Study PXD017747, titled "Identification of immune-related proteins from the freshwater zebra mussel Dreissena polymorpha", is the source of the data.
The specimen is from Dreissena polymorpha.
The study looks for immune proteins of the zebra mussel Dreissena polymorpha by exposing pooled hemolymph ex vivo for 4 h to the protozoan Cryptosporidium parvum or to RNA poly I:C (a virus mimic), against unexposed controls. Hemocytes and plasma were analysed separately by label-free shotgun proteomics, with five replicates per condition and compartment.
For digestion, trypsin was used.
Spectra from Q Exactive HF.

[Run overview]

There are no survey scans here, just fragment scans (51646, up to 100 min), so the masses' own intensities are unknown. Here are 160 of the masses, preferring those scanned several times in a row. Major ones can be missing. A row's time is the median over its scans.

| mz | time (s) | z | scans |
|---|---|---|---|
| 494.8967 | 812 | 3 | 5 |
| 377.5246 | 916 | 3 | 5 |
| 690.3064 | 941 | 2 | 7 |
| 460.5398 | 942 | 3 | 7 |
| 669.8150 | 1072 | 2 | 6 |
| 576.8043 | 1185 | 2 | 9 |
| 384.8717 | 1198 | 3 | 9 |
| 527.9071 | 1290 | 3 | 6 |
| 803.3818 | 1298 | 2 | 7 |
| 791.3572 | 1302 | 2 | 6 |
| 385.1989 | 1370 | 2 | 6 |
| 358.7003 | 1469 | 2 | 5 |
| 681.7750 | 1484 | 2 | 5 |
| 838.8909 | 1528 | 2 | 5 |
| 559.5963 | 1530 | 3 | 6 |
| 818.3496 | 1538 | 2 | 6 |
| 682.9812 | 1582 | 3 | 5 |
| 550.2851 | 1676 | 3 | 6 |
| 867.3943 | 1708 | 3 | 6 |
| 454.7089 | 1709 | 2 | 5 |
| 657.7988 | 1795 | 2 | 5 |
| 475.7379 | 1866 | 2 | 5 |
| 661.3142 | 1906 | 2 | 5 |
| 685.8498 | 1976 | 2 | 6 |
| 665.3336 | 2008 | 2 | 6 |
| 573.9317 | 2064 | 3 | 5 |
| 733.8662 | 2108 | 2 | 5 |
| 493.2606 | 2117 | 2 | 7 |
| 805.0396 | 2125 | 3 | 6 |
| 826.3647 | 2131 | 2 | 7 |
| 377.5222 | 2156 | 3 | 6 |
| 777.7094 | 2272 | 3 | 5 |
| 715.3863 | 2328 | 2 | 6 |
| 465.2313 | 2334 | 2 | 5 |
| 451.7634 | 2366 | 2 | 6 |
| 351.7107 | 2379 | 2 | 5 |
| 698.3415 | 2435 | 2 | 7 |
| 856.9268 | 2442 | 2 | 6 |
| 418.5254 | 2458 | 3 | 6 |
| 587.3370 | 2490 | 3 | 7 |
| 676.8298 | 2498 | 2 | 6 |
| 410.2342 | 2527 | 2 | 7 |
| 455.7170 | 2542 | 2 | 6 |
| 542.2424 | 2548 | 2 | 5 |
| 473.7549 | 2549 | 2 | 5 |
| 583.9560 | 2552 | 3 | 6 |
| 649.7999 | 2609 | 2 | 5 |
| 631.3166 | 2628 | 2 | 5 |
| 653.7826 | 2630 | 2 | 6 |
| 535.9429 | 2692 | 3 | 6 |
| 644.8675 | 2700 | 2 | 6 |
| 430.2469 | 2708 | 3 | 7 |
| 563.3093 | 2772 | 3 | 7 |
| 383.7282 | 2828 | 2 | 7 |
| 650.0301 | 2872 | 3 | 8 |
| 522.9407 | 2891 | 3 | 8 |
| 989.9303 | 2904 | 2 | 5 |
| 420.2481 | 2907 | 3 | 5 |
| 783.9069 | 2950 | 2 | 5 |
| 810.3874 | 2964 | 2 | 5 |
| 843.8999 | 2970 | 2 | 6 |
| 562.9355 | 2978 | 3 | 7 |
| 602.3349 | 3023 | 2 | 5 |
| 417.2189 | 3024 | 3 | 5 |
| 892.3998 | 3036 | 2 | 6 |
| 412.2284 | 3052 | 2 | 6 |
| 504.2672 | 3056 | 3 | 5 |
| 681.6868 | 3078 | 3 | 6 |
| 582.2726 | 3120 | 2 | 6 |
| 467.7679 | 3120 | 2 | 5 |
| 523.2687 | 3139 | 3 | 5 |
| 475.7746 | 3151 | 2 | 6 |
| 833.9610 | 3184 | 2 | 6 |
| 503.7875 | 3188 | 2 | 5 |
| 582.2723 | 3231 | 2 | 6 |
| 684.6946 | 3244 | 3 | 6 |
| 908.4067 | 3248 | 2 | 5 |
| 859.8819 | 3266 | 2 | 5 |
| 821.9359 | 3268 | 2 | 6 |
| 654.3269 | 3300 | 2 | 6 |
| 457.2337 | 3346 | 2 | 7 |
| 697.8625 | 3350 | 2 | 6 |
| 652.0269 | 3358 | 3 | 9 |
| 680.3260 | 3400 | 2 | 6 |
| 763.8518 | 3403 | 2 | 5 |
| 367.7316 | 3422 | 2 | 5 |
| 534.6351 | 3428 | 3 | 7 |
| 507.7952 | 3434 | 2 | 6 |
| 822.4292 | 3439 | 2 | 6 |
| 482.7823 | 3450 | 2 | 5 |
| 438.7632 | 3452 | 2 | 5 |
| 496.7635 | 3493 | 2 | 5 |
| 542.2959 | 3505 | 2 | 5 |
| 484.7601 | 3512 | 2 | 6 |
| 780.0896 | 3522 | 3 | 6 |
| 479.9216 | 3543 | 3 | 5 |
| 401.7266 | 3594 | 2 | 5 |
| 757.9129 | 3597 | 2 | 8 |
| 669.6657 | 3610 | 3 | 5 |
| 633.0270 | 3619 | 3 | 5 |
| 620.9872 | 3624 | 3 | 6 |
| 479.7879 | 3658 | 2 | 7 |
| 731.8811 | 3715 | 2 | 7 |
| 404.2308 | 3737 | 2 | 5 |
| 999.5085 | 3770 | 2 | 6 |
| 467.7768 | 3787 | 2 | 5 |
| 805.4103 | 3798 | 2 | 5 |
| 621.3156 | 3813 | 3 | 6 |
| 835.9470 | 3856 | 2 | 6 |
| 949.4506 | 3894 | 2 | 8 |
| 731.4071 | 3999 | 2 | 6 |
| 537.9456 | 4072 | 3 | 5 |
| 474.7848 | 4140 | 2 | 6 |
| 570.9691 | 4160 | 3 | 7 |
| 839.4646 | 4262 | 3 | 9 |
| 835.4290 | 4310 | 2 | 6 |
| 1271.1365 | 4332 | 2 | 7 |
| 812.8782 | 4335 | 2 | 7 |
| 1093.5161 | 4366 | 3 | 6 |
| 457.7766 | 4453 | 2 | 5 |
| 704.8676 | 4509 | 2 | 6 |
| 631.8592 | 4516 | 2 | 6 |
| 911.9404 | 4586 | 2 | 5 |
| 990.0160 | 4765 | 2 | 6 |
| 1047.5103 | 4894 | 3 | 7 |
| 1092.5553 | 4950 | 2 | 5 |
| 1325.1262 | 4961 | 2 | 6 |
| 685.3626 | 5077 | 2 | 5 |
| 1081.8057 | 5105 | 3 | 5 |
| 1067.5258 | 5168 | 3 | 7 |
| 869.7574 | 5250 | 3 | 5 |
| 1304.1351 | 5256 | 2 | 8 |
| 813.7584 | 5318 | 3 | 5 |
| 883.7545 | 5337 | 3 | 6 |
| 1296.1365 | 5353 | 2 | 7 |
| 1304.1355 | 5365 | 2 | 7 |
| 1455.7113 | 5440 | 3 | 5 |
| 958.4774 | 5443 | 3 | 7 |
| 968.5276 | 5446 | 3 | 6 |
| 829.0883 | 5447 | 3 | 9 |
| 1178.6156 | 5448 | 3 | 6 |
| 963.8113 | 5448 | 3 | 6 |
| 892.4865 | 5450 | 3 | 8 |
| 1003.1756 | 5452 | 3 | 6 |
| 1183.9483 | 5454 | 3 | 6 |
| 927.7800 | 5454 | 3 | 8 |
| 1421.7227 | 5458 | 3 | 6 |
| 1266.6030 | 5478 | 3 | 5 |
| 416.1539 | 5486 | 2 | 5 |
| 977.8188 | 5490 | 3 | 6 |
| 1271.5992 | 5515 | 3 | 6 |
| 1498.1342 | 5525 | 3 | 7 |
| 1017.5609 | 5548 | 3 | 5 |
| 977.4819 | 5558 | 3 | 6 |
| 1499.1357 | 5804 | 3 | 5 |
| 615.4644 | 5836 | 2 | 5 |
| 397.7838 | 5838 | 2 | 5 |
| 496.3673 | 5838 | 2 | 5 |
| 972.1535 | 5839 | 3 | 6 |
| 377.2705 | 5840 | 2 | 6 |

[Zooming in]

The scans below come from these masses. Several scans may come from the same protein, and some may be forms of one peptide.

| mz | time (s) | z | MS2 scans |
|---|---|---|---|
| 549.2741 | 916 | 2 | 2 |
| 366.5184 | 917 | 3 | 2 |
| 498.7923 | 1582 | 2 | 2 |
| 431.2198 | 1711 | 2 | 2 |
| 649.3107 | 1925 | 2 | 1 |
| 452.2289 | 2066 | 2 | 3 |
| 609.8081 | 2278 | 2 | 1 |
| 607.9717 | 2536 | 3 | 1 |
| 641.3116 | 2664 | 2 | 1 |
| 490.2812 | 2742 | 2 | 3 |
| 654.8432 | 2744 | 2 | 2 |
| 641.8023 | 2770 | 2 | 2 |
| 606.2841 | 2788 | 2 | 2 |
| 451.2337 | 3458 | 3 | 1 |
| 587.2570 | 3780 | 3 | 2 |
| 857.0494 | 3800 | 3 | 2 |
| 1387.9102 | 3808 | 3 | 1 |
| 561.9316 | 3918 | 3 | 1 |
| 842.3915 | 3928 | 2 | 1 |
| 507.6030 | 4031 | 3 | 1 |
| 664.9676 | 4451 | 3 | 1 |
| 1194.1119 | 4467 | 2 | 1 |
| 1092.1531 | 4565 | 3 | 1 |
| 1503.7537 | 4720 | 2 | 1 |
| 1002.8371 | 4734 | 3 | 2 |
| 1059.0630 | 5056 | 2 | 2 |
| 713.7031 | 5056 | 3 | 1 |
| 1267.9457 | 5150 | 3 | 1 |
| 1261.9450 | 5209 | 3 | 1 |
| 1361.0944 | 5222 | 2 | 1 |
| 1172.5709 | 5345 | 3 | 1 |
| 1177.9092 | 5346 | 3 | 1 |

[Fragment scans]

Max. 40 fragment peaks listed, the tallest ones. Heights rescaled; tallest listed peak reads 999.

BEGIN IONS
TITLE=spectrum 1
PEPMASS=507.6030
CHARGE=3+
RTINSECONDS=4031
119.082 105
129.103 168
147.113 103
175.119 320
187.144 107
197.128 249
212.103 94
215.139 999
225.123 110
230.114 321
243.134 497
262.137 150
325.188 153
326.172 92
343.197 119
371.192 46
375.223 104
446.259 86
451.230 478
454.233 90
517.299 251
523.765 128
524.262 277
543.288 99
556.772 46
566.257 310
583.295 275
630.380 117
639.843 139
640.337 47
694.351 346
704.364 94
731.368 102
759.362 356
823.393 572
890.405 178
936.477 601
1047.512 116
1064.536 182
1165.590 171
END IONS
Peak identities:
y1	175.119
y3	451.230
y4	566.257
y5	694.351
y6	823.393
y7	936.477
y8	1064.536
y9	1165.590
y9(2+)	583.295
y10(2+)	639.843
y11(2+)	704.364
b2	243.134
y8-NH3	1047.512
y8-H2O(2+)	523.765
y8-NH3(2+)	524.262
b2-H2O	225.123
a2	215.139
internal TQ-H2O	212.103
internal TQ	230.114
internal LTQ-H2O	325.188
internal LTQ	343.197
internal QLE	371.192
Likeliest peptide: IELTQLEKDFER 99%
From: Sushi, von Willebrand factor type A, EGF and pentraxin domain-containing protein 1 (DPMN_082738, A0A9D3Y9T2)

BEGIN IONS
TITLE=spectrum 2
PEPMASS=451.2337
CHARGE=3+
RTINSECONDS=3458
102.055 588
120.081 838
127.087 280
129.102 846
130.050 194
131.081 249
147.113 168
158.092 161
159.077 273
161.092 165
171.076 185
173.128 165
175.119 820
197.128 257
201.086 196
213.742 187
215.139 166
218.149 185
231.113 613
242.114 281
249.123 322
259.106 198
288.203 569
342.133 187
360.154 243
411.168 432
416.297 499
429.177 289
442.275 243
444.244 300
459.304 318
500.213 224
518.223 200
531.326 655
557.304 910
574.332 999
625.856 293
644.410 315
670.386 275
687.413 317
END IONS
Peak identities:
y1	175.119
y2	288.203
y3	459.304
y4	574.332
y5	687.413
y1-NH3	158.092
y3-NH3	442.275
y4-NH3	557.304
y5-NH3	670.386
b2-H2O	259.106
b3-H2O	360.154
b5-H2O	518.223
a1	102.055
a2	249.123
internal SA-CO	131.081
internal SA	159.077
internal AE	201.086
imm(F)	120.081
Likeliest peptide: EFTSAEIDK[Carbamyl]LR 90%
From: Sushi, von Willebrand factor type A, EGF and pentraxin domain-containing protein 1 (DPMN_082738, A0A9D3Y9T2)

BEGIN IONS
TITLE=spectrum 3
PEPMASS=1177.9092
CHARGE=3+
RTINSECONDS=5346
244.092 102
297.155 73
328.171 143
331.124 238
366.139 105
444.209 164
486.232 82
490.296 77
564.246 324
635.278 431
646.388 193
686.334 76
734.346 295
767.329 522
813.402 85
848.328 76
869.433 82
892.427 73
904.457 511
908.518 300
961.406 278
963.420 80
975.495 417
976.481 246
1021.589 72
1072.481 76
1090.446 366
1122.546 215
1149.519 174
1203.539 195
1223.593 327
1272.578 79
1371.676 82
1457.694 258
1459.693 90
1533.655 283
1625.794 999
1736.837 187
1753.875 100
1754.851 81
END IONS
Peak identities:
y4	564.246
y5	635.278
y6	734.346
y8	904.457
y9	975.495
y10	1122.546
y11	1223.593
y13	1457.694
b3	328.171
b8	848.328
b9	961.406
b10	1090.446
b11	1203.539
b14	1533.655
b12-H2O	1272.578
internal NE	244.092
internal SNE	331.124
internal ELSN	444.209
Likeliest peptide: MPVSDC[Carbamidomethyl]SALELSNEIIQP[Oxidation]ASFTFAGLVAC[Carbamidomethyl]QEK picked at isotope +3 85%
From: Sushi, von Willebrand factor type A, EGF and pentraxin domain-containing protein 1 (DPMN_082738, A0A9D3Y9T2)

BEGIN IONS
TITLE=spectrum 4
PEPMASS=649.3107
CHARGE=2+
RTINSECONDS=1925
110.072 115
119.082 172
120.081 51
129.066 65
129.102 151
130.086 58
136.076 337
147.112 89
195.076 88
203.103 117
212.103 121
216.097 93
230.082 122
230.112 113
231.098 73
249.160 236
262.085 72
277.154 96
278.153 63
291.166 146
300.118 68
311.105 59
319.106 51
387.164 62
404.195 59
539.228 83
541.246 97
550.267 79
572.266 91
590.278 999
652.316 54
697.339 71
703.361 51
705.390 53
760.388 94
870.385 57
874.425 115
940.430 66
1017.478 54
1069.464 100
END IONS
Peak identities:
y1	147.112
y3	291.166
y6	590.278
y7	703.361
y8	760.388
y9	874.425
b2	277.154
y1-H2O	129.102
y1-NH3	130.086
y6-H2O	572.266
a2	249.160
internal M[Oxidation]N	262.085
internal PSD	300.118
internal YM[Oxidation]	311.105
internal M[Oxidation]NG	319.106
imm(Y)	136.076
Likeliest peptide: IYM[Oxidation]NGIPSDSGK 99%
From: Sushi, von Willebrand factor type A, EGF and pentraxin domain-containing protein 1 (DPMN_082738, A0A9D3Y9T2)

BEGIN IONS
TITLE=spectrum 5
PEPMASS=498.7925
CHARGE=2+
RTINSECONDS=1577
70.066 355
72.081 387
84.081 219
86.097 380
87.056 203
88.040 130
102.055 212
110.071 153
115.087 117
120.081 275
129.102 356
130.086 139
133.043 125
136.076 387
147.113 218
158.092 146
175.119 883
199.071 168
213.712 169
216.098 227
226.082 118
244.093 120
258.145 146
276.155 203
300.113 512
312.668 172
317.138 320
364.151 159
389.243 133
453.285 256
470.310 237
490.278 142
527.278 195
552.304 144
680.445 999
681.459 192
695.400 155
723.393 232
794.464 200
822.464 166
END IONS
Peak identities:
y1	175.119
y4	470.310
y6	680.445
b2	317.138
b4	527.278
b5(2+)	312.668
b6	723.393
b7	822.464
y1-NH3	158.092
y4-NH3	453.285
b2-NH3	300.113
a1	133.043
a6	695.400
prec-NH3(2+)	490.278
imm(P)	70.066
imm(V)	72.081
imm(L/I)	86.097
Likeliest peptide: C[Carbamidomethyl]RPLPVVR 95%
From: Sushi, von Willebrand factor type A, EGF and pentraxin domain-containing protein 1 (DPMN_082738, A0A9D3Y9T2)

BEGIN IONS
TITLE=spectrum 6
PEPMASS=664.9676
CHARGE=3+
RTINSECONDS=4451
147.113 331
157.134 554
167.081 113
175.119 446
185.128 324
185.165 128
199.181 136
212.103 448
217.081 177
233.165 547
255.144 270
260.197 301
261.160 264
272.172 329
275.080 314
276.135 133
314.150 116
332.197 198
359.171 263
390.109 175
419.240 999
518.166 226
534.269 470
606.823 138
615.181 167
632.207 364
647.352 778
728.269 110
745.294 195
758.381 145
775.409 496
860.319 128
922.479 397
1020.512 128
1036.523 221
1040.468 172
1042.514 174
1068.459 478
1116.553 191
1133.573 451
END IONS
Peak identities:
y1	175.119
y2	272.172
y3	419.240
y4	534.269
y5	647.352
y6	775.409
y7	922.479
y8	1036.523
y9	1133.573
b2	275.080
b3	390.109
b4	518.166
b5	632.207
b6	745.294
b7	860.319
y2-NH3	255.144
y6-NH3	758.381
y9-NH3	1116.553
b5-NH3	615.181
b6-NH3	728.269
internal PN	212.103
internal FQ	276.135
internal PNF	359.171
Likeliest peptide: NC[Carbamidomethyl]DQNIDPNFQLDFPR 99%
From: Sushi, von Willebrand factor type A, EGF and pentraxin domain-containing protein 1 (DPMN_082738, A0A9D3Y9T2)

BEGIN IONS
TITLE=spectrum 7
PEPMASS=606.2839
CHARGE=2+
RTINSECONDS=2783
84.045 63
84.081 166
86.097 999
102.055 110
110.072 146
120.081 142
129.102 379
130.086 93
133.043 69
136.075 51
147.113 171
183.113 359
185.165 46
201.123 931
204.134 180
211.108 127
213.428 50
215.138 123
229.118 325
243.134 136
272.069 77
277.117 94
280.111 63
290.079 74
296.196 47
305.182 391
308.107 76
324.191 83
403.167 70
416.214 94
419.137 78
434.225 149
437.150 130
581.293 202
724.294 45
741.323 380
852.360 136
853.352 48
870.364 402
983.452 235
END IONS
Peak identities:
y1	147.113
y2	204.134
y3	305.182
y4	434.225
y5	581.293
y6	741.323
y7	870.364
y8	983.452
b2	229.118
y1-H2O	129.102
y1-NH3	130.086
y4-H2O	416.214
y6-NH3	724.294
y7-H2O	852.360
b2-H2O	211.108
b3-H2O	324.191
a1	102.055
a2	201.123
internal IE-CO	215.138
internal IE	243.134
internal EC[Carbamidomethyl]-H2O	272.069
internal FE	277.117
internal C[Carbamidomethyl]F-CO	280.111
internal EC[Carbamidomethyl]	290.079
internal C[Carbamidomethyl]F	308.107
internal IEC[Carbamidomethyl]	403.167
internal EC[Carbamidomethyl]F-H2O	419.137
internal EC[Carbamidomethyl]F	437.150
imm(E-H2O)	84.045
imm(K-NH3)	84.081
imm(L/I)	86.097
imm(F)	120.081
imm(C(cam))	133.043
Likeliest peptide: EVIEC[Carbamidomethyl]FETGK 99%
From: Sushi, von Willebrand factor type A, EGF and pentraxin domain-containing protein 1 (DPMN_082738, A0A9D3Y9T2)

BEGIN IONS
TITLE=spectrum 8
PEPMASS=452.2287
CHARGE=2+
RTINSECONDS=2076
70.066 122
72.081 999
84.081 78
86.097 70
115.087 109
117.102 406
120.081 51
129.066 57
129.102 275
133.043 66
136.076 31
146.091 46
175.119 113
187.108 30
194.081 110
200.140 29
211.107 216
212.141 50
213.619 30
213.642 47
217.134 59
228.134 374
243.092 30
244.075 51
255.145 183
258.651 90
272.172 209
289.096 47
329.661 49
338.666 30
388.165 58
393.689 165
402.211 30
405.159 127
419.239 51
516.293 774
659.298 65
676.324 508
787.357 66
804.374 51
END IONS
Peak identities:
y1	175.119
y2	272.172
y3	419.239
y4	516.293
y4(2+)	258.651
y5	676.324
y5(2+)	338.666
b2	228.134
b3	388.165
y2-NH3	255.145
y3-NH3	402.211
y5-NH3	659.298
y6-NH3	787.357
b2-NH3	211.107
a2	200.140
internal QC[Carbamidomethyl]	289.096
internal C[Carbamidomethyl]PF	405.159
imm(P)	70.066
imm(V)	72.081
imm(F)	120.081
imm(C(cam))	133.043
Likeliest peptide: VQC[Carbamidomethyl]PFPR 99%
From: Sushi, von Willebrand factor type A, EGF and pentraxin domain-containing protein 1 (DPMN_082738, A0A9D3Y9T2)

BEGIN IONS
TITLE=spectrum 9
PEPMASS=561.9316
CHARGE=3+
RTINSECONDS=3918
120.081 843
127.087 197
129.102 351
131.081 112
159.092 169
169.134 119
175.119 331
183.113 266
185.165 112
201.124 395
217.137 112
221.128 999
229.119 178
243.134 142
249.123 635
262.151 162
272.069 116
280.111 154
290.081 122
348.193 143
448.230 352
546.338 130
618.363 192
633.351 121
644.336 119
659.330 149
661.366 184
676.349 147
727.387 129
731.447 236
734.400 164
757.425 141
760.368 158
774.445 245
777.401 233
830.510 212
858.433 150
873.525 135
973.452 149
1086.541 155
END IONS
Compared with scan 7, this peptide measures about 472.22 Da heavier. Shared peaks include that scan's b2. Shifted by that mass: scan 7's y2 to 676.349 (y5 here), y3 to 777.401 (y6 here).
Peak identities:
y1	175.119
y2	262.151
y3	448.230
y5	676.349
y6	777.401
b2	229.119
y5-NH3	659.330
y6-NH3	760.368
a2	201.124
imm(F)	120.081
imm(W)	159.092
Likeliest peptide: EVIEC[Carbamidomethyl]FETGK[Carbamyl]WSR 90%
From: Sushi, von Willebrand factor type A, EGF and pentraxin domain-containing protein 1 (DPMN_082738, A0A9D3Y9T2)

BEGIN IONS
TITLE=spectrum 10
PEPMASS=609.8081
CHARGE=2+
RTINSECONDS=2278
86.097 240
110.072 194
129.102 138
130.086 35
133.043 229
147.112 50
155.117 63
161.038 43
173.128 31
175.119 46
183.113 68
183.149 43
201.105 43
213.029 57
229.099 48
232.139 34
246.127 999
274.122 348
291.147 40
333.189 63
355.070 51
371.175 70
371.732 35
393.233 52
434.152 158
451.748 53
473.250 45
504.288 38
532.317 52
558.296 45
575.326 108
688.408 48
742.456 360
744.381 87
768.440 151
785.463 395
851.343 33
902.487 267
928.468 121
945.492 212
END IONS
Peak identities:
y1	175.119
y2	232.139
y3	333.189
y4	504.288
y5	575.326
y6	688.408
y7	785.463
y7(2+)	393.233
y8	945.492
y8(2+)	473.250
b2	274.122
b3	434.152
y5-NH3	558.296
y7-NH3	768.440
y8-NH3	928.468
a1	133.043
a2	246.127
internal IC[Carbamidomethyl]P	371.175
imm(L/I)	86.097
Likeliest peptide: C[Carbamidomethyl]IC[Carbamidomethyl]PIAK[Carbamyl]TGR 90%
From: Sushi, von Willebrand factor type A, EGF and pentraxin domain-containing protein 1 (DPMN_082738, A0A9D3Y9T2)

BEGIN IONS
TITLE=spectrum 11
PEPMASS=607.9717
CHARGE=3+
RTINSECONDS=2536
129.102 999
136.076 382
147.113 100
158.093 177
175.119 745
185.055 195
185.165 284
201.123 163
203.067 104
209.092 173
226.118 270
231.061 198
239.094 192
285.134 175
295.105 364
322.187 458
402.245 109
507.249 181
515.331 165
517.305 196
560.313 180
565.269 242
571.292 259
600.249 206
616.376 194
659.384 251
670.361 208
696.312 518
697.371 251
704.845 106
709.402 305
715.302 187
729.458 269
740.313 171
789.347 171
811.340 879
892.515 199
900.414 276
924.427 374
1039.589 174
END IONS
Peak identities: none made
Likeliest peptide: unidentified

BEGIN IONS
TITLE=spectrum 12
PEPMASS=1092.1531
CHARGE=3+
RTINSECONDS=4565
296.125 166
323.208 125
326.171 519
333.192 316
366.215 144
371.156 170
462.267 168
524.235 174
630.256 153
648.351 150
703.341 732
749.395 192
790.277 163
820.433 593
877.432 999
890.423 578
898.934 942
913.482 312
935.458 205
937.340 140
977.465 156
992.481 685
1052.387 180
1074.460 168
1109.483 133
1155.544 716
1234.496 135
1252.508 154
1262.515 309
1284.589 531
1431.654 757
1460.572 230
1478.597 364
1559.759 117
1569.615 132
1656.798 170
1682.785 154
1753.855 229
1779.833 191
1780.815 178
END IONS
Peak identities: none made
Likeliest peptide: unidentified

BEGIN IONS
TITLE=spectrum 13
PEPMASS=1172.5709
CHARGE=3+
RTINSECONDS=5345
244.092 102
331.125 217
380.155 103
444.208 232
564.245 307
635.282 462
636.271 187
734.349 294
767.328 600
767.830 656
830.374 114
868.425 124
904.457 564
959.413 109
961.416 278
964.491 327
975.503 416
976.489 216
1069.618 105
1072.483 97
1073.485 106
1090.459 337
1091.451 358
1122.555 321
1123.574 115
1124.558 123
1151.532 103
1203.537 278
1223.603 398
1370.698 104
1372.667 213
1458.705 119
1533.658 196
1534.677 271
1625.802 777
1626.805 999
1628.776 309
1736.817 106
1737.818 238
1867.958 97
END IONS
Peak identities:
y4	564.245
y5	635.282
y6	734.349
y8	904.457
y9	975.503
y10	1122.555
y11	1223.603
y12	1370.698
y15	1625.802
b9	961.416
b10	1090.459
b11	1203.537
b14	1533.658
y16-NH3	1736.817
y16-H2O(2+)	868.425
internal NE	244.092
internal SNE	331.125
internal ELSN	444.208
y15 M+1	1626.805
y16-NH3 M+1	1737.818
Likeliest peptide: MPVSDC[Carbamidomethyl]SALELSNEIIQPASFTFAGLVAC[Carbamidomethyl]QEK picked at isotope +3 90%
From: Sushi, von Willebrand factor type A, EGF and pentraxin domain-containing protein 1 (DPMN_082738, A0A9D3Y9T2)

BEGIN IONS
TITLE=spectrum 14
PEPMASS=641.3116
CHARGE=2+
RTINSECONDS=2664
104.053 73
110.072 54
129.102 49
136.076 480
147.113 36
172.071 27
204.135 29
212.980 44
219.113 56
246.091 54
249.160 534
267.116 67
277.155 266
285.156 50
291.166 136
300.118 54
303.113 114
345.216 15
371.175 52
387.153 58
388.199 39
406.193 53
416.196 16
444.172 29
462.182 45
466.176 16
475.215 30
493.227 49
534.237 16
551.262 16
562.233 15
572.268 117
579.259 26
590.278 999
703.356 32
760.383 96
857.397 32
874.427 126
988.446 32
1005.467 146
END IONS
Relative to scan 4, the neutral mass is about 16.00 Da lighter. Recurring here: scan 4's b2, y1, y3, y6, y7, y8 and y9.
Peak identities:
y1	147.113
y2	204.135
y3	291.166
y4	406.193
y5	493.227
y6	590.278
y7	703.356
y8	760.383
y9	874.427
y10	1005.467
b2	277.155
b5	579.259
y1-H2O	129.102
y5-H2O	475.215
y6-H2O	572.268
y9-NH3	857.397
y10-NH3	988.446
b5-NH3	562.233
a2	249.160
a5	551.262
internal NG	172.071
internal MN	246.091
internal NGI	285.156
internal PSD	300.118
internal MNG	303.113
internal PSDS	387.153
internal MNGI	416.196
internal PSDSG	444.172
internal YMNG	466.176
imm(M)	104.053
imm(Y)	136.076
Likeliest peptide: IYMNGIPSDSGK 99%
From: Sushi, von Willebrand factor type A, EGF and pentraxin domain-containing protein 1 (DPMN_082738, A0A9D3Y9T2)

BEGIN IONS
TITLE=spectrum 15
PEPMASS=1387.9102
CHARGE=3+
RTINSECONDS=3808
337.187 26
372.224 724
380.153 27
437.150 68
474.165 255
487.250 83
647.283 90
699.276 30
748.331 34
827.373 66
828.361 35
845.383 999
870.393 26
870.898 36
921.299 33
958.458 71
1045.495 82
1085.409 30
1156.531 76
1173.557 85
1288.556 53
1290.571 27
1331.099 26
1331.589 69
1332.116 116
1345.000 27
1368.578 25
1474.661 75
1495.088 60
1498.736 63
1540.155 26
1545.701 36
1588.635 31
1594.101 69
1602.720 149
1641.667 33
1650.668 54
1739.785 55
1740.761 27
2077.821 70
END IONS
Peak identities:
y3	372.224
y4	487.250
y5	647.283
y6	748.331
y7	845.383
y8	958.458
y9	1045.495
y10	1173.557
y12	1474.661
y13	1545.701
y14	1602.720
y15	1739.785
y15(2+)	870.393
b3	437.150
b9	1085.409
b17	2077.821
b25(2+)	1495.088
y7-H2O	827.373
y7-NH3	828.361
y10-NH3	1156.531
b8-NH3	921.299
b27-NH3(2+)	1594.101
b28-NH3(2+)	1650.668
internal PTC[Carbamidomethyl]D	474.165
internal PTC[Carbamidomethyl]DPQ	699.276
y15(2+) M+1	870.898
Likeliest peptide: FEC[Carbamidomethyl]SEGNNFYTEHTFVDC[Carbamidomethyl]NAHGAWDQSIPTC[Carbamidomethyl]DPQK 90%
From: Sushi, von Willebrand factor type A, EGF and pentraxin domain-containing protein 1 (DPMN_082738, A0A9D3Y9T2)

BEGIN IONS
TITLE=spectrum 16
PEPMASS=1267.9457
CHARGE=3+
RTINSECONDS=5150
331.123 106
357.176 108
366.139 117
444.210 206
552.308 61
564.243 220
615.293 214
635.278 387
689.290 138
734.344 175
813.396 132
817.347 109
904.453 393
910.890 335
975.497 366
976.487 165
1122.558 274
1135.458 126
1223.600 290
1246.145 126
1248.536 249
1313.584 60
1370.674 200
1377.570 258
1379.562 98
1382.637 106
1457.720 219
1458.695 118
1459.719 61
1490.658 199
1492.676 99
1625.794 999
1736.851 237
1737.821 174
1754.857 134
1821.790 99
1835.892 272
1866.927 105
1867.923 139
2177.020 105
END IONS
Peak identities:
y4	564.243
y5	635.278
y6	734.344
y8	904.453
y9	975.497
y10	1122.558
y11	1223.600
y12	1370.674
y13	1457.720
y15	1625.794
y15(2+)	813.396
y17	1866.927
b5	615.293
b7	817.347
b10	1135.458
b11	1248.536
b12	1377.570
b12(2+)	689.290
b13	1490.658
b16(2+)	910.890
y8-NH3(2+)	444.210
y16-NH3	1736.851
internal SNE	331.123
internal NEI	357.176
y17 M+1	1867.923
Likeliest peptide: DRM[Oxidation]PVSDC[Carbamidomethyl]SALELSNEIIQPASFTFAGLVAC[Carbamidomethyl]QEK picked at isotope +2 95%
From: Sushi, von Willebrand factor type A, EGF and pentraxin domain-containing protein 1 (DPMN_082738, A0A9D3Y9T2)

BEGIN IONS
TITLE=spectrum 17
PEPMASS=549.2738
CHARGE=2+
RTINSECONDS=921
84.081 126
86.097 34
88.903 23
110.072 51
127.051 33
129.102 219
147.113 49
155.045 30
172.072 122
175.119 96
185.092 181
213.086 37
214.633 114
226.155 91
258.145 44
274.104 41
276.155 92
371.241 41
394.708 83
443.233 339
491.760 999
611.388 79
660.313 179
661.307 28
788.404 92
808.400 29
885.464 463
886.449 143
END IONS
Peak identities:
y1	175.119
y3	371.241
y5	660.313
y6	788.404
y6(2+)	394.708
y7	885.464
y7(2+)	443.233
y8(2+)	491.760
b2	213.086
a2	185.092
internal PK	226.155
imm(K-NH3)	84.081
Likeliest peptide: DPPKC[Carbamidomethyl]EPVR 99%
From: Sushi, von Willebrand factor type A, EGF and pentraxin domain-containing protein 1 (DPMN_082738, A0A9D3Y9T2)

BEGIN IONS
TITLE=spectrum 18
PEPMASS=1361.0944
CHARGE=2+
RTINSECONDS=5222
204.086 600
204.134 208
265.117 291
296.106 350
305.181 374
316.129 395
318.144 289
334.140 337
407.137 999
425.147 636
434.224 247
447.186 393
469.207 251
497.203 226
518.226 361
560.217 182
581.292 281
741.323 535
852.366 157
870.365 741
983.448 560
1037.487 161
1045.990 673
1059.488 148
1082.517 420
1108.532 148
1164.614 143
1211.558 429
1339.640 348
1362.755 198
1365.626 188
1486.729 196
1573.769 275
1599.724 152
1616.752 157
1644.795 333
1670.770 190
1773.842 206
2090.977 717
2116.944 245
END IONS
Peak identities: none made
Likeliest peptide: no reliable match

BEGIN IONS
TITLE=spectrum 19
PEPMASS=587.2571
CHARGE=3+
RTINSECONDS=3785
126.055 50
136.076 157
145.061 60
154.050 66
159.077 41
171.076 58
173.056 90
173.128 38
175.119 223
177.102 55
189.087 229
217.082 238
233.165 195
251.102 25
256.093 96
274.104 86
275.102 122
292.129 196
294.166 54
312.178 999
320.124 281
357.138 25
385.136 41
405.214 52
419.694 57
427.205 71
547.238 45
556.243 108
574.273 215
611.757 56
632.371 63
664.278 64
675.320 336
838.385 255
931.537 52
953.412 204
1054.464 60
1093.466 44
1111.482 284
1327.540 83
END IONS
Peak identities:
y1	175.119
y2	312.178
y3	427.205
y4	574.273
y5	675.320
y6	838.385
y6(2+)	419.694
y7	953.412
y8	1054.464
y9	1111.482
y9(2+)	556.243
y11(2+)	664.278
b2	173.056
b3	320.124
y2-H2O	294.166
y9-H2O	1093.466
y9-H2O(2+)	547.238
y10-H2O(2+)	611.757
a2	145.061
a3	292.129
internal GT	159.077
internal SE-CO	189.087
internal SE	217.082
internal SEG-H2O	256.093
internal SEG	274.104
internal GFIS	405.214
imm(Y)	136.076
Likeliest peptide: N[Deamidated]GFISEGTDYTFDHR 95%
From: Sushi, von Willebrand factor type A, EGF and pentraxin domain-containing protein 1 (DPMN_082738, A0A9D3Y9T2)

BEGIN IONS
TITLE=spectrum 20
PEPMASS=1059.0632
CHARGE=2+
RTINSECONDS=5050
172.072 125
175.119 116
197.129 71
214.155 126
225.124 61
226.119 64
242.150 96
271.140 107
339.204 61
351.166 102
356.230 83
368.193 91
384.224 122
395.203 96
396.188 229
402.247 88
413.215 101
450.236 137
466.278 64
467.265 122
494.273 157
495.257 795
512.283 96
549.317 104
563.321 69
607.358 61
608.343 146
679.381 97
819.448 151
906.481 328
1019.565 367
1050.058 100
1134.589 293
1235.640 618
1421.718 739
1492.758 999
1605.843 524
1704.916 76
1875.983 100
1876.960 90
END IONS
Peak identities:
y1	175.119
y4	402.247
y5	549.317
y8	819.448
y9	906.481
y10	1019.565
y11	1134.589
y12	1235.640
y13	1421.718
y14	1492.758
y15	1605.843
y16	1704.916
y18	1875.983
b2	242.150
b4	413.215
b5	512.283
b2-NH3	225.124
b4-H2O	395.203
b4-NH3	396.188
b5-H2O	494.273
b5-NH3	495.257
b6-H2O	607.358
b6-NH3	608.343
b7-NH3	679.381
a2	214.155
prec-H2O(2+)	1050.058
internal GN	172.072
internal GNV	271.140
internal LGNV	384.224
Likeliest peptide: QLGNVIAWTDISGNVFGAVR 99%
From: Sushi, von Willebrand factor type A, EGF and pentraxin domain-containing protein 1 (DPMN_082738, A0A9D3Y9T2)

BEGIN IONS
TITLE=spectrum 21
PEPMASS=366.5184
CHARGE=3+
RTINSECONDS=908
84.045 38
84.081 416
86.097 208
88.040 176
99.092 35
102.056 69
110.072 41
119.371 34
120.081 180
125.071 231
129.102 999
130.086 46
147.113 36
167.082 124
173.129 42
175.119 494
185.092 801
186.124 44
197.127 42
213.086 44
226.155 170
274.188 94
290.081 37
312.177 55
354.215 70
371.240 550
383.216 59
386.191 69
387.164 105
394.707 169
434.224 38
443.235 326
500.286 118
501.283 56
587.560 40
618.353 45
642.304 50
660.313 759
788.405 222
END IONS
Same neutral mass as scan 17, at another charge and at about the same time. Recurring here: scan 17's b2, y1, y3, y5, y6, y6(2+) and y7(2+).
Peak identities:
y1	175.119
y2	274.188
y3	371.240
y3(2+)	186.124
y4	500.286
y5	660.313
y6	788.405
y6(2+)	394.707
y7(2+)	443.235
b2	213.086
y3-NH3	354.215
y5-H2O	642.304
y6-NH3(2+)	386.191
y7-H2O(2+)	434.224
a1	88.040
a2	185.092
internal PV	197.127
internal PK	226.155
internal C[Carbamidomethyl]E	290.081
imm(E-H2O)	84.045
imm(K-NH3)	84.081
imm(E)	102.056
Likeliest peptide: DPPKC[Carbamidomethyl]EPVR 99%
From: Sushi, von Willebrand factor type A, EGF and pentraxin domain-containing protein 1 (DPMN_082738, A0A9D3Y9T2)

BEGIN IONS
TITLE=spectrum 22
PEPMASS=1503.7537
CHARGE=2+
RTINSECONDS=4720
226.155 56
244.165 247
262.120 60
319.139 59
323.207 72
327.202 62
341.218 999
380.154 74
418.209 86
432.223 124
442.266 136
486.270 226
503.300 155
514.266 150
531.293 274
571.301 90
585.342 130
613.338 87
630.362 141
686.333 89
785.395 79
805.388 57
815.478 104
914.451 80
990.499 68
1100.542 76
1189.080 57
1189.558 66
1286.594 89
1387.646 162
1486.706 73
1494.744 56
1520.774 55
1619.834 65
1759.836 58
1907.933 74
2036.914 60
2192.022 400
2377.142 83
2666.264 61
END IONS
Peak identities:
y2	244.165
y3	341.218
y4	442.266
y5	571.301
y6	686.333
y7	785.395
y8	914.451
y9	1100.542
y11	1286.594
y12	1387.646
y13	1486.706
y15	1759.836
y19	2192.022
y21	2377.142
y21(2+)	1189.080
b4	418.209
b5	531.293
b6	630.362
b8	815.478
b14	1520.774
b15	1619.834
b24	2666.264
y2-H2O	226.155
y3-H2O	323.207
b5-NH3	514.266
b6-NH3	613.338
a5	503.300
prec-H2O(2+)	1494.744
internal FN	262.120
internal GFN	319.139
internal NLV	327.202
internal GFNL	432.223
Likeliest peptide: VGFNLVGKPTSFC[Carbamidomethyl]LVTGEWEVDETPPK 99%
From: Sushi, von Willebrand factor type A, EGF and pentraxin domain-containing protein 1 (DPMN_082738, A0A9D3Y9T2)

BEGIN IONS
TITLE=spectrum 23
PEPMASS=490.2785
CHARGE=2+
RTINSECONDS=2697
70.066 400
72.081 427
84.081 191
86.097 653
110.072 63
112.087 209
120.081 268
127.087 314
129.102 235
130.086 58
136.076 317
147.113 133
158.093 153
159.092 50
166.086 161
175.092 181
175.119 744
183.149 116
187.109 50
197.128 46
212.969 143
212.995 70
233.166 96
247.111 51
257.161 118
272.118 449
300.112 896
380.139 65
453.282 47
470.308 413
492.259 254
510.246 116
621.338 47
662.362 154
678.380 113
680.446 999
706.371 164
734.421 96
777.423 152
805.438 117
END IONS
Against scan 5, the neutral mass is about 17.03 Da lighter. Shared peaks include that scan's y1, y4 and y6. Shifted by that mass: scan 5's b2 to 300.112, b4 to 510.246, b6 to 706.371, b7 to 805.438.
Peak identities:
y1	175.119
y4	470.308
y6	680.446
b2	300.112
b4	510.246
b6	706.371
b7	805.438
y1-NH3	158.093
y2-NH3	257.161
y4-NH3	453.282
b3-NH3	380.139
a2	272.118
a6	678.380
internal PV	197.128
imm(P)	70.066
imm(V)	72.081
imm(L/I)	86.097
imm(R-NH3)	112.087
Likeliest peptide: C[Pyro-carbamidomethyl]RPLPVVR 65%
From: Sushi, von Willebrand factor type A, EGF and pentraxin domain-containing protein 1 (DPMN_082738, A0A9D3Y9T2), if the peptide is right

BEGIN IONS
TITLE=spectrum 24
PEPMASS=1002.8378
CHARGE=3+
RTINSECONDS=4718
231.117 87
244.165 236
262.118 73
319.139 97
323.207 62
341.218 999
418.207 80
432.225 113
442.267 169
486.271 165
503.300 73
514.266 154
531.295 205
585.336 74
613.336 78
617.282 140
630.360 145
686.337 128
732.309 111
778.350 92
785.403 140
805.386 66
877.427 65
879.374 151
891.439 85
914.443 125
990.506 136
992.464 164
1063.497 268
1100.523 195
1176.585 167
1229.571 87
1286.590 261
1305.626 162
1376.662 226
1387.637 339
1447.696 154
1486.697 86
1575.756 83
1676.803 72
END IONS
The same neutral mass as scan 22, in a different charge state and at about the same time. The peaks in common include that scan's y4, y6, y7, y8, y9, y11, y12 and y13.
Peak identities:
y2	244.165
y3	341.218
y4	442.267
y6	686.337
y7	785.403
y8	914.443
y9	1100.523
y10	1229.571
y11	1286.590
y12	1387.637
y13	1486.697
b4	418.207
b5	531.295
b6	630.360
y3-H2O	323.207
b5-NH3	514.266
b6-NH3	613.336
a5	503.300
internal FN	262.118
internal GFN	319.139
internal GFNL	432.225
Likeliest peptide: VGFNLVGKPTSFC[Carbamidomethyl]LVTGEWEVDETPPK 99%
From: Sushi, von Willebrand factor type A, EGF and pentraxin domain-containing protein 1 (DPMN_082738, A0A9D3Y9T2)
Likely co-fragmented peptide: MVVTGAAAEIALFDAC[Carbamidomethyl]NPR [z=2] - b2 231.117, y5 617.282, y6 732.309, y7 879.374, y8 992.464, y9 1063.497, y10 1176.585, y11 1305.626, y12 1376.662, y13 1447.696, y15 1575.756, y16 1676.803

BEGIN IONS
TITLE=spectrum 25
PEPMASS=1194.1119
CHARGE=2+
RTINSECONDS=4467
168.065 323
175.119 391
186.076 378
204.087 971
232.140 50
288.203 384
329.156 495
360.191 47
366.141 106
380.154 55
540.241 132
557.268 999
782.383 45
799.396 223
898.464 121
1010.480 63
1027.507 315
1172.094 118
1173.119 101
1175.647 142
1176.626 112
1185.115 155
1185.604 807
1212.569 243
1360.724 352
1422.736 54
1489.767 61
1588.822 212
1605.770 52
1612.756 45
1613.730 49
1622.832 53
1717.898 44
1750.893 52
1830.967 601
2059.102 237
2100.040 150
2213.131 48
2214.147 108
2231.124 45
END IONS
Peak identities:
y1	175.119
y2	288.203
y10	1175.647
y12	1360.724
y13	1489.767
y14	1588.822
y15	1717.898
y16	1830.967
y18	2059.102
y20	2231.124
b3	329.156
b5	557.268
b7	799.396
b8	898.464
b9	1027.507
b11	1212.569
b13	1422.736
b15	1622.832
b16	1750.893
b19	2100.040
b20	2213.131
b5-NH3	540.241
b7-NH3	782.383
b9-NH3	1010.480
prec-H2O(2+)	1185.115
prec-NH3(2+)	1185.604
b20 M+1	2214.147
Likeliest peptide: RGDLDLEVEGQPLSLQGYELR 99%
From: Sushi, von Willebrand factor type A, EGF and pentraxin domain-containing protein 1 (DPMN_082738, A0A9D3Y9T2)

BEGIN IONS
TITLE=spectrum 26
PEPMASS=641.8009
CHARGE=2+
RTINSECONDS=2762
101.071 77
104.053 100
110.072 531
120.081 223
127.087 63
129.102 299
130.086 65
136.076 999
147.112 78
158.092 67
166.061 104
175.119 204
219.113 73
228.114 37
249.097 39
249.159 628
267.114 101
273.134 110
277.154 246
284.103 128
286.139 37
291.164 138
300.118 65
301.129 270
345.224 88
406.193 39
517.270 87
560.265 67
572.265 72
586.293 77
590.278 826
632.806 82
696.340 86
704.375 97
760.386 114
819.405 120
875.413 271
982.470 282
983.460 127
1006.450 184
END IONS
Relative to scan 14, the neutral mass is about 0.98 Da heavier. Shared peaks include that scan's b2, y1, y3, y4, y6 and y8. Moved by the same mass: that scan's y9 to 875.413, y10 to 1006.450.
Peak identities:
y1	147.112
y3	291.164
y4	406.193
y6	590.278
y8	760.386
y9	875.413
y10	1006.450
b2	277.154
y1-H2O	129.102
y1-NH3	130.086
y6-H2O	572.265
a2	249.159
internal N[Deamidated]GI	286.139
internal PSD	300.118
imm(M)	104.053
imm(Y)	136.076
Likeliest peptide: IYMN[Deamidated]GIPSDSGK 99%
From: Sushi, von Willebrand factor type A, EGF and pentraxin domain-containing protein 1 (DPMN_082738, A0A9D3Y9T2)

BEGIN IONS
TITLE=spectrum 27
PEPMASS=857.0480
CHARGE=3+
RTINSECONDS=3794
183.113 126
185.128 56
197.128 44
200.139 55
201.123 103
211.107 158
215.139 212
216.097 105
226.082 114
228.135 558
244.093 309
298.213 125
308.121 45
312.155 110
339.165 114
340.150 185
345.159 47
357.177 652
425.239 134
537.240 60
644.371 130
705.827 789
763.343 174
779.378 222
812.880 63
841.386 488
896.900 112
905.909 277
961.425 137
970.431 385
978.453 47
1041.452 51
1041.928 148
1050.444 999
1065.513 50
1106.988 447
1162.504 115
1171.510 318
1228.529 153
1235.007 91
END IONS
Peak identities:
y4	537.240
y6	779.378
y11(2+)	705.827
y12(2+)	763.343
y13(2+)	812.880
y14(2+)	841.386
y15(2+)	905.909
y16(2+)	970.431
y17(2+)	1050.444
y18(2+)	1106.988
y19(2+)	1171.510
y20(2+)	1228.529
b2	228.135
b3	357.177
y15-H2O(2+)	896.900
y16-H2O(2+)	961.425
y17-NH3(2+)	1041.928
y19-H2O(2+)	1162.504
b2-NH3	211.107
b3-H2O	339.165
b3-NH3	340.150
a2	200.139
internal SI-H2O	183.113
internal SI	201.123
internal NE-CO	216.097
internal NE-H2O	226.082
internal NE	244.093
Likeliest peptide: INELC[Carbamidomethyl]EEGVDC[Carbamidomethyl]SIRDLETTC[Carbamidomethyl]R 99%
From: Sushi, von Willebrand factor type A, EGF and pentraxin domain-containing protein 1 (DPMN_082738, A0A9D3Y9T2)

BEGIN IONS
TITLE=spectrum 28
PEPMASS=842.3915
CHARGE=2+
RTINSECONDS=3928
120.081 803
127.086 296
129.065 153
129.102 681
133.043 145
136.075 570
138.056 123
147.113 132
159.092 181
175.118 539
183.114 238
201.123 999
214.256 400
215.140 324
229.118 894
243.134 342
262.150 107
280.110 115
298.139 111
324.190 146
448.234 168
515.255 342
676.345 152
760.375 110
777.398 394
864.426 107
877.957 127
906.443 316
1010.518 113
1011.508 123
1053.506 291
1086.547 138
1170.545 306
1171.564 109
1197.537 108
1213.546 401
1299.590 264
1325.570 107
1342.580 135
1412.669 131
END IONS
The same neutral mass as scan 9, in a different charge state and at about the same time. Shared peaks include scan 9's b2, y1, y2, y3, y5 and y6.
Peak identities:
y1	175.118
y2	262.150
y3	448.234
y5	676.345
y6	777.398
y7	906.443
y8	1053.506
y9	1213.546
y10	1342.580
b2	229.118
y6-NH3	760.375
b3-H2O	324.190
a2	201.123
internal IE-CO	215.140
internal IE	243.134
imm(F)	120.081
imm(C(cam))	133.043
imm(W)	159.092
Likeliest peptide: EVIEC[Carbamidomethyl]FETGK[Carbamyl]WSR 90%
From: Sushi, von Willebrand factor type A, EGF and pentraxin domain-containing protein 1 (DPMN_082738, A0A9D3Y9T2)

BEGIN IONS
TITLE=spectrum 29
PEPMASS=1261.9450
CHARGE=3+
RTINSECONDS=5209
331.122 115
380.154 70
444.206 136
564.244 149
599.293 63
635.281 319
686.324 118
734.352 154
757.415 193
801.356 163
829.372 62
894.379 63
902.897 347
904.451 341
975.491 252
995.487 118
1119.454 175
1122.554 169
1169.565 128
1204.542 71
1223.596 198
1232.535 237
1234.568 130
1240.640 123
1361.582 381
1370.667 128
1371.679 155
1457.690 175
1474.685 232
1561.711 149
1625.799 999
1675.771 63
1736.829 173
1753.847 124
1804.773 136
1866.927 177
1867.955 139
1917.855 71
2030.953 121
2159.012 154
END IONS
Peak identities:
y4	564.244
y5	635.281
y6	734.352
y8	904.451
y9	975.491
y10	1122.554
y11	1223.596
y12	1370.667
y13	1457.690
y15	1625.799
y16	1753.847
y17	1866.927
b5	599.293
b6	686.324
b7	801.356
b10	1119.454
b11	1232.535
b12	1361.582
b13	1474.685
b14	1561.711
b15	1675.771
b16	1804.773
b16(2+)	902.897
b17	1917.855
b18	2030.953
b19	2159.012
y16-NH3	1736.829
b15-H2O(2+)	829.372
b16-NH3(2+)	894.379
a11	1204.542
internal SNE	331.122
internal ELSN	444.206
y12 M+1	1371.679
Likeliest peptide: DRMPVSDC[Carbamidomethyl]SALELSNEIIQPASFTFAGLVAC[Carbamidomethyl]QEK 99%
From: Sushi, von Willebrand factor type A, EGF and pentraxin domain-containing protein 1 (DPMN_082738, A0A9D3Y9T2)

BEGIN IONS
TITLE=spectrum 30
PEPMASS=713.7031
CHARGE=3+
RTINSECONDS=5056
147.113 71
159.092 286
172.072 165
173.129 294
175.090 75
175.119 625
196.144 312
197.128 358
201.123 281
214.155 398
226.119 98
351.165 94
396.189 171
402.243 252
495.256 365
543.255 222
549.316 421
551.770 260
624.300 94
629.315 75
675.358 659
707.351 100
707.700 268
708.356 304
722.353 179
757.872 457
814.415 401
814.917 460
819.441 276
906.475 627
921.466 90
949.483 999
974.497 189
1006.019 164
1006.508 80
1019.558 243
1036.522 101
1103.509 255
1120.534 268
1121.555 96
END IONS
Relative to scan 20, the neutral mass is about 21.98 Da heavier. Recurring here: that scan's y1, y4, y5, y8, y9 and y10.
Peak identities:
y1	175.119
y4	402.243
y5	549.316
y8	819.441
y9	906.475
y10	1019.558
y12(2+)	629.315
y13(2+)	722.353
y14(2+)	757.872
y15(2+)	814.415
y18(2+)	949.483
y19(2+)	1006.019
b10	1120.534
b4-NH3	396.189
b5-NH3	495.256
b10-NH3	1103.509
a2	214.155
prec-H2O(3+)	707.700
internal GN	172.072
internal IS-CO	173.129
internal IS	201.123
imm(W)	159.092
y15(2+) M+1	814.917
Likeliest peptide: QLGNVIAWTDISGNVFGAVR + a sodium ion in place of a proton (+21.982 Da) (site open) 90%
From: Sushi, von Willebrand factor type A, EGF and pentraxin domain-containing protein 1 (DPMN_082738, A0A9D3Y9T2)

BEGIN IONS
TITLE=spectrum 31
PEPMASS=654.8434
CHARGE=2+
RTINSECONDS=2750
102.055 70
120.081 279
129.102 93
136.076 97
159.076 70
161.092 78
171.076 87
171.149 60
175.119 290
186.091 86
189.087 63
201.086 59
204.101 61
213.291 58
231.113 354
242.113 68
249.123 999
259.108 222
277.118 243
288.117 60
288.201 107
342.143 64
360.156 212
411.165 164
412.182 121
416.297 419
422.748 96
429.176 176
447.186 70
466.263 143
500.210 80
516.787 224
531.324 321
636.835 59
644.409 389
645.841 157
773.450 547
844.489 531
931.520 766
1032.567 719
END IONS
Against scan 2, this peptide measures about 43.01 Da lighter. The peaks in common include that scan's y1 and y2. Moved by the same mass: that scan's y3 to 416.297, y4 to 531.324, y5 to 644.409.
Peak identities:
y1	175.119
y2	288.201
y3	416.297
y4	531.324
y5	644.409
y6	773.450
y7	844.489
y7(2+)	422.748
y8	931.520
y8(2+)	466.263
y9	1032.567
y9(2+)	516.787
b2	277.118
b2-H2O	259.108
b3-H2O	360.156
b4-H2O	447.186
a1	102.055
a2	249.123
prec-H2O(2+)	645.841
internal SA	159.076
internal TS-CO	161.092
internal TS-H2O	171.076
internal TS	189.087
internal AE	201.086
internal SAE	288.117
imm(F)	120.081
Likeliest peptide: EFTSAEIDKLR 99%
From: Sushi, von Willebrand factor type A, EGF and pentraxin domain-containing protein 1 (DPMN_082738, A0A9D3Y9T2)

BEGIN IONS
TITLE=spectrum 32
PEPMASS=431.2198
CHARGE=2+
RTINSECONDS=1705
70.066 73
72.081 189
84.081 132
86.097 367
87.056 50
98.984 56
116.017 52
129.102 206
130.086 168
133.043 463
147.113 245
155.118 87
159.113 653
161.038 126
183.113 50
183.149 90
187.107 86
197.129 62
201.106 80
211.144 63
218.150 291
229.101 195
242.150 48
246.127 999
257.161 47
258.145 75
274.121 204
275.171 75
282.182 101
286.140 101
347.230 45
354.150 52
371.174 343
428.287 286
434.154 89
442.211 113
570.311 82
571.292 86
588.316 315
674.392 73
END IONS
Compared with scan 10, the neutral mass is about 357.18 Da lighter. Shared peaks include scan 10's b2 and b3. Shifted by that mass: that scan's y4 to 147.113 (y1 here), y5 to 218.150 (y2 here), y7 to 428.287 (y4 here), y8 to 588.316 (y5 here).
Peak identities:
y1	147.113
y2	218.150
y4	428.287
y5	588.316
b2	274.121
b3	434.154
y1-H2O	129.102
y1-NH3	130.086
y5-NH3	571.292
a1	133.043
a2	246.127
internal PI-CO	183.149
internal PI	211.144
internal PIA	282.182
internal IC[Carbamidomethyl]P	371.174
internal C[Carbamidomethyl]PIA	442.211
imm(P)	70.066
imm(K-NH3)	84.081
imm(L/I)	86.097
Likeliest peptide: C[Carbamidomethyl]IC[Carbamidomethyl]PIAK 90%
From: Sushi, von Willebrand factor type A, EGF and pentraxin domain-containing protein 1 (DPMN_082738, A0A9D3Y9T2)

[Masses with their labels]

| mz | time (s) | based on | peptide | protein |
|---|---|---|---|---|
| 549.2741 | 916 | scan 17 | DPPKC[Carbamidomethyl]EPVR | Sushi, von Willebrand factor type A, EGF and pentraxin domain-containing protein 1 (A0A9D3Y9T2) |
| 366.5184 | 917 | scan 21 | DPPKC[Carbamidomethyl]EPVR | Sushi, von Willebrand factor type A, EGF and pentraxin domain-containing protein 1 (A0A9D3Y9T2) |
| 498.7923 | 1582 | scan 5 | C[Carbamidomethyl]RPLPVVR | Sushi, von Willebrand factor type A, EGF and pentraxin domain-containing protein 1 (A0A9D3Y9T2) |
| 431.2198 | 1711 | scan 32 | C[Carbamidomethyl]IC[Carbamidomethyl]PIAK | Sushi, von Willebrand factor type A, EGF and pentraxin domain-containing protein 1 (A0A9D3Y9T2) |
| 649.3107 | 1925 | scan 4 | IYM[Oxidation]NGIPSDSGK | Sushi, von Willebrand factor type A, EGF and pentraxin domain-containing protein 1 (A0A9D3Y9T2) |
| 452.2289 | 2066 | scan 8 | VQC[Carbamidomethyl]PFPR | Sushi, von Willebrand factor type A, EGF and pentraxin domain-containing protein 1 (A0A9D3Y9T2) |
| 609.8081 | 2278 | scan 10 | C[Carbamidomethyl]IC[Carbamidomethyl]PIAK[Carbamyl]TGR | Sushi, von Willebrand factor type A, EGF and pentraxin domain-containing protein 1 (A0A9D3Y9T2) |
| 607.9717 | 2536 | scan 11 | no label | - |
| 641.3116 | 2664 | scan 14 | IYMNGIPSDSGK | Sushi, von Willebrand factor type A, EGF and pentraxin domain-containing protein 1 (A0A9D3Y9T2) |
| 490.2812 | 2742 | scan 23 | C[Pyro-carbamidomethyl]RPLPVVR (uncertain) | Sushi, von Willebrand factor type A, EGF and pentraxin domain-containing protein 1 (A0A9D3Y9T2), if the peptide is right |
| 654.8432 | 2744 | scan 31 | EFTSAEIDKLR | Sushi, von Willebrand factor type A, EGF and pentraxin domain-containing protein 1 (A0A9D3Y9T2) |
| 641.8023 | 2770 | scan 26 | IYMN[Deamidated]GIPSDSGK | Sushi, von Willebrand factor type A, EGF and pentraxin domain-containing protein 1 (A0A9D3Y9T2) |
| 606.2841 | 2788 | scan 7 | EVIEC[Carbamidomethyl]FETGK | Sushi, von Willebrand factor type A, EGF and pentraxin domain-containing protein 1 (A0A9D3Y9T2) |
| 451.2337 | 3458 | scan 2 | EFTSAEIDK[Carbamyl]LR | Sushi, von Willebrand factor type A, EGF and pentraxin domain-containing protein 1 (A0A9D3Y9T2) |
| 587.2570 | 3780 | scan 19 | N[Deamidated]GFISEGTDYTFDHR | Sushi, von Willebrand factor type A, EGF and pentraxin domain-containing protein 1 (A0A9D3Y9T2) |
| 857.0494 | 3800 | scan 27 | INELC[Carbamidomethyl]EEGVDC[Carbamidomethyl]SIRDLETTC[Carbamidomethyl]R | Sushi, von Willebrand factor type A, EGF and pentraxin domain-containing protein 1 (A0A9D3Y9T2) |
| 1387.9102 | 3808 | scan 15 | FEC[Carbamidomethyl]SEGNNFYTEHTFVDC[Carbamidomethyl]NAHGAWDQSIPTC[Carbamidomethyl]DPQK | Sushi, von Willebrand factor type A, EGF and pentraxin domain-containing protein 1 (A0A9D3Y9T2) |
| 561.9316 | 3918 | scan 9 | EVIEC[Carbamidomethyl]FETGK[Carbamyl]WSR | Sushi, von Willebrand factor type A, EGF and pentraxin domain-containing protein 1 (A0A9D3Y9T2) |
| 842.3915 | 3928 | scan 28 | EVIEC[Carbamidomethyl]FETGK[Carbamyl]WSR | Sushi, von Willebrand factor type A, EGF and pentraxin domain-containing protein 1 (A0A9D3Y9T2) |
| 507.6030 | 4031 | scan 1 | IELTQLEKDFER | Sushi, von Willebrand factor type A, EGF and pentraxin domain-containing protein 1 (A0A9D3Y9T2) |
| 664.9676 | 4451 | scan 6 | NC[Carbamidomethyl]DQNIDPNFQLDFPR | Sushi, von Willebrand factor type A, EGF and pentraxin domain-containing protein 1 (A0A9D3Y9T2) |
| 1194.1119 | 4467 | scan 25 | RGDLDLEVEGQPLSLQGYELR | Sushi, von Willebrand factor type A, EGF and pentraxin domain-containing protein 1 (A0A9D3Y9T2) |
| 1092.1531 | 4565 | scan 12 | no label | - |
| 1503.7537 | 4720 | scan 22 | VGFNLVGKPTSFC[Carbamidomethyl]LVTGEWEVDETPPK | Sushi, von Willebrand factor type A, EGF and pentraxin domain-containing protein 1 (A0A9D3Y9T2) |
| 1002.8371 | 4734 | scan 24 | VGFNLVGKPTSFC[Carbamidomethyl]LVTGEWEVDETPPK | Sushi, von Willebrand factor type A, EGF and pentraxin domain-containing protein 1 (A0A9D3Y9T2) |
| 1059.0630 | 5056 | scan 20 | QLGNVIAWTDISGNVFGAVR | Sushi, von Willebrand factor type A, EGF and pentraxin domain-containing protein 1 (A0A9D3Y9T2) |
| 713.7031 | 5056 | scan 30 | QLGNVIAWTDISGNVFGAVR with a sodium ion in place of a proton (+21.982 Da); the site is not settled | Sushi, von Willebrand factor type A, EGF and pentraxin domain-containing protein 1 (A0A9D3Y9T2) |
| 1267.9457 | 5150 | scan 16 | DRM[Oxidation]PVSDC[Carbamidomethyl]SALELSNEIIQPASFTFAGLVAC[Carbamidomethyl]QEK picked at isotope +2 | Sushi, von Willebrand factor type A, EGF and pentraxin domain-containing protein 1 (A0A9D3Y9T2) |
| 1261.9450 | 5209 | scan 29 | DRMPVSDC[Carbamidomethyl]SALELSNEIIQPASFTFAGLVAC[Carbamidomethyl]QEK | Sushi, von Willebrand factor type A, EGF and pentraxin domain-containing protein 1 (A0A9D3Y9T2) |
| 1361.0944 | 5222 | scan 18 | no label | - |
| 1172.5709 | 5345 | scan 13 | MPVSDC[Carbamidomethyl]SALELSNEIIQPASFTFAGLVAC[Carbamidomethyl]QEK picked at isotope +3 | Sushi, von Willebrand factor type A, EGF and pentraxin domain-containing protein 1 (A0A9D3Y9T2) |
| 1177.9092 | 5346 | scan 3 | MPVSDC[Carbamidomethyl]SALELSNEIIQP[Oxidation]ASFTFAGLVAC[Carbamidomethyl]QEK picked at isotope +3 | Sushi, von Willebrand factor type A, EGF and pentraxin domain-containing protein 1 (A0A9D3Y9T2) |

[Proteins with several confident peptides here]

- Scans 1, 2, 3, 4, 5, 6, 7, 8, 9, 10, 13, 14, 15, 16, 17, 19, 20, 21, 22, 24, 25, 26, 27, 28, 29, 30, 31 and 32: 19 peptides of Sushi, von Willebrand factor type A, EGF and pentraxin domain-containing protein 1 (DPMN_082738, A0A9D3Y9T2). These scans cover residues 499-506, 778-823, 829-849, 937-957, 1377-1402, 1494-1505, 1551-1561, 1567-1586, 1624-1650, 1654-1660, 1664-1678, 1743-1777 and 1881-1902 of its 3661 residues. Scan 23 may belong here too.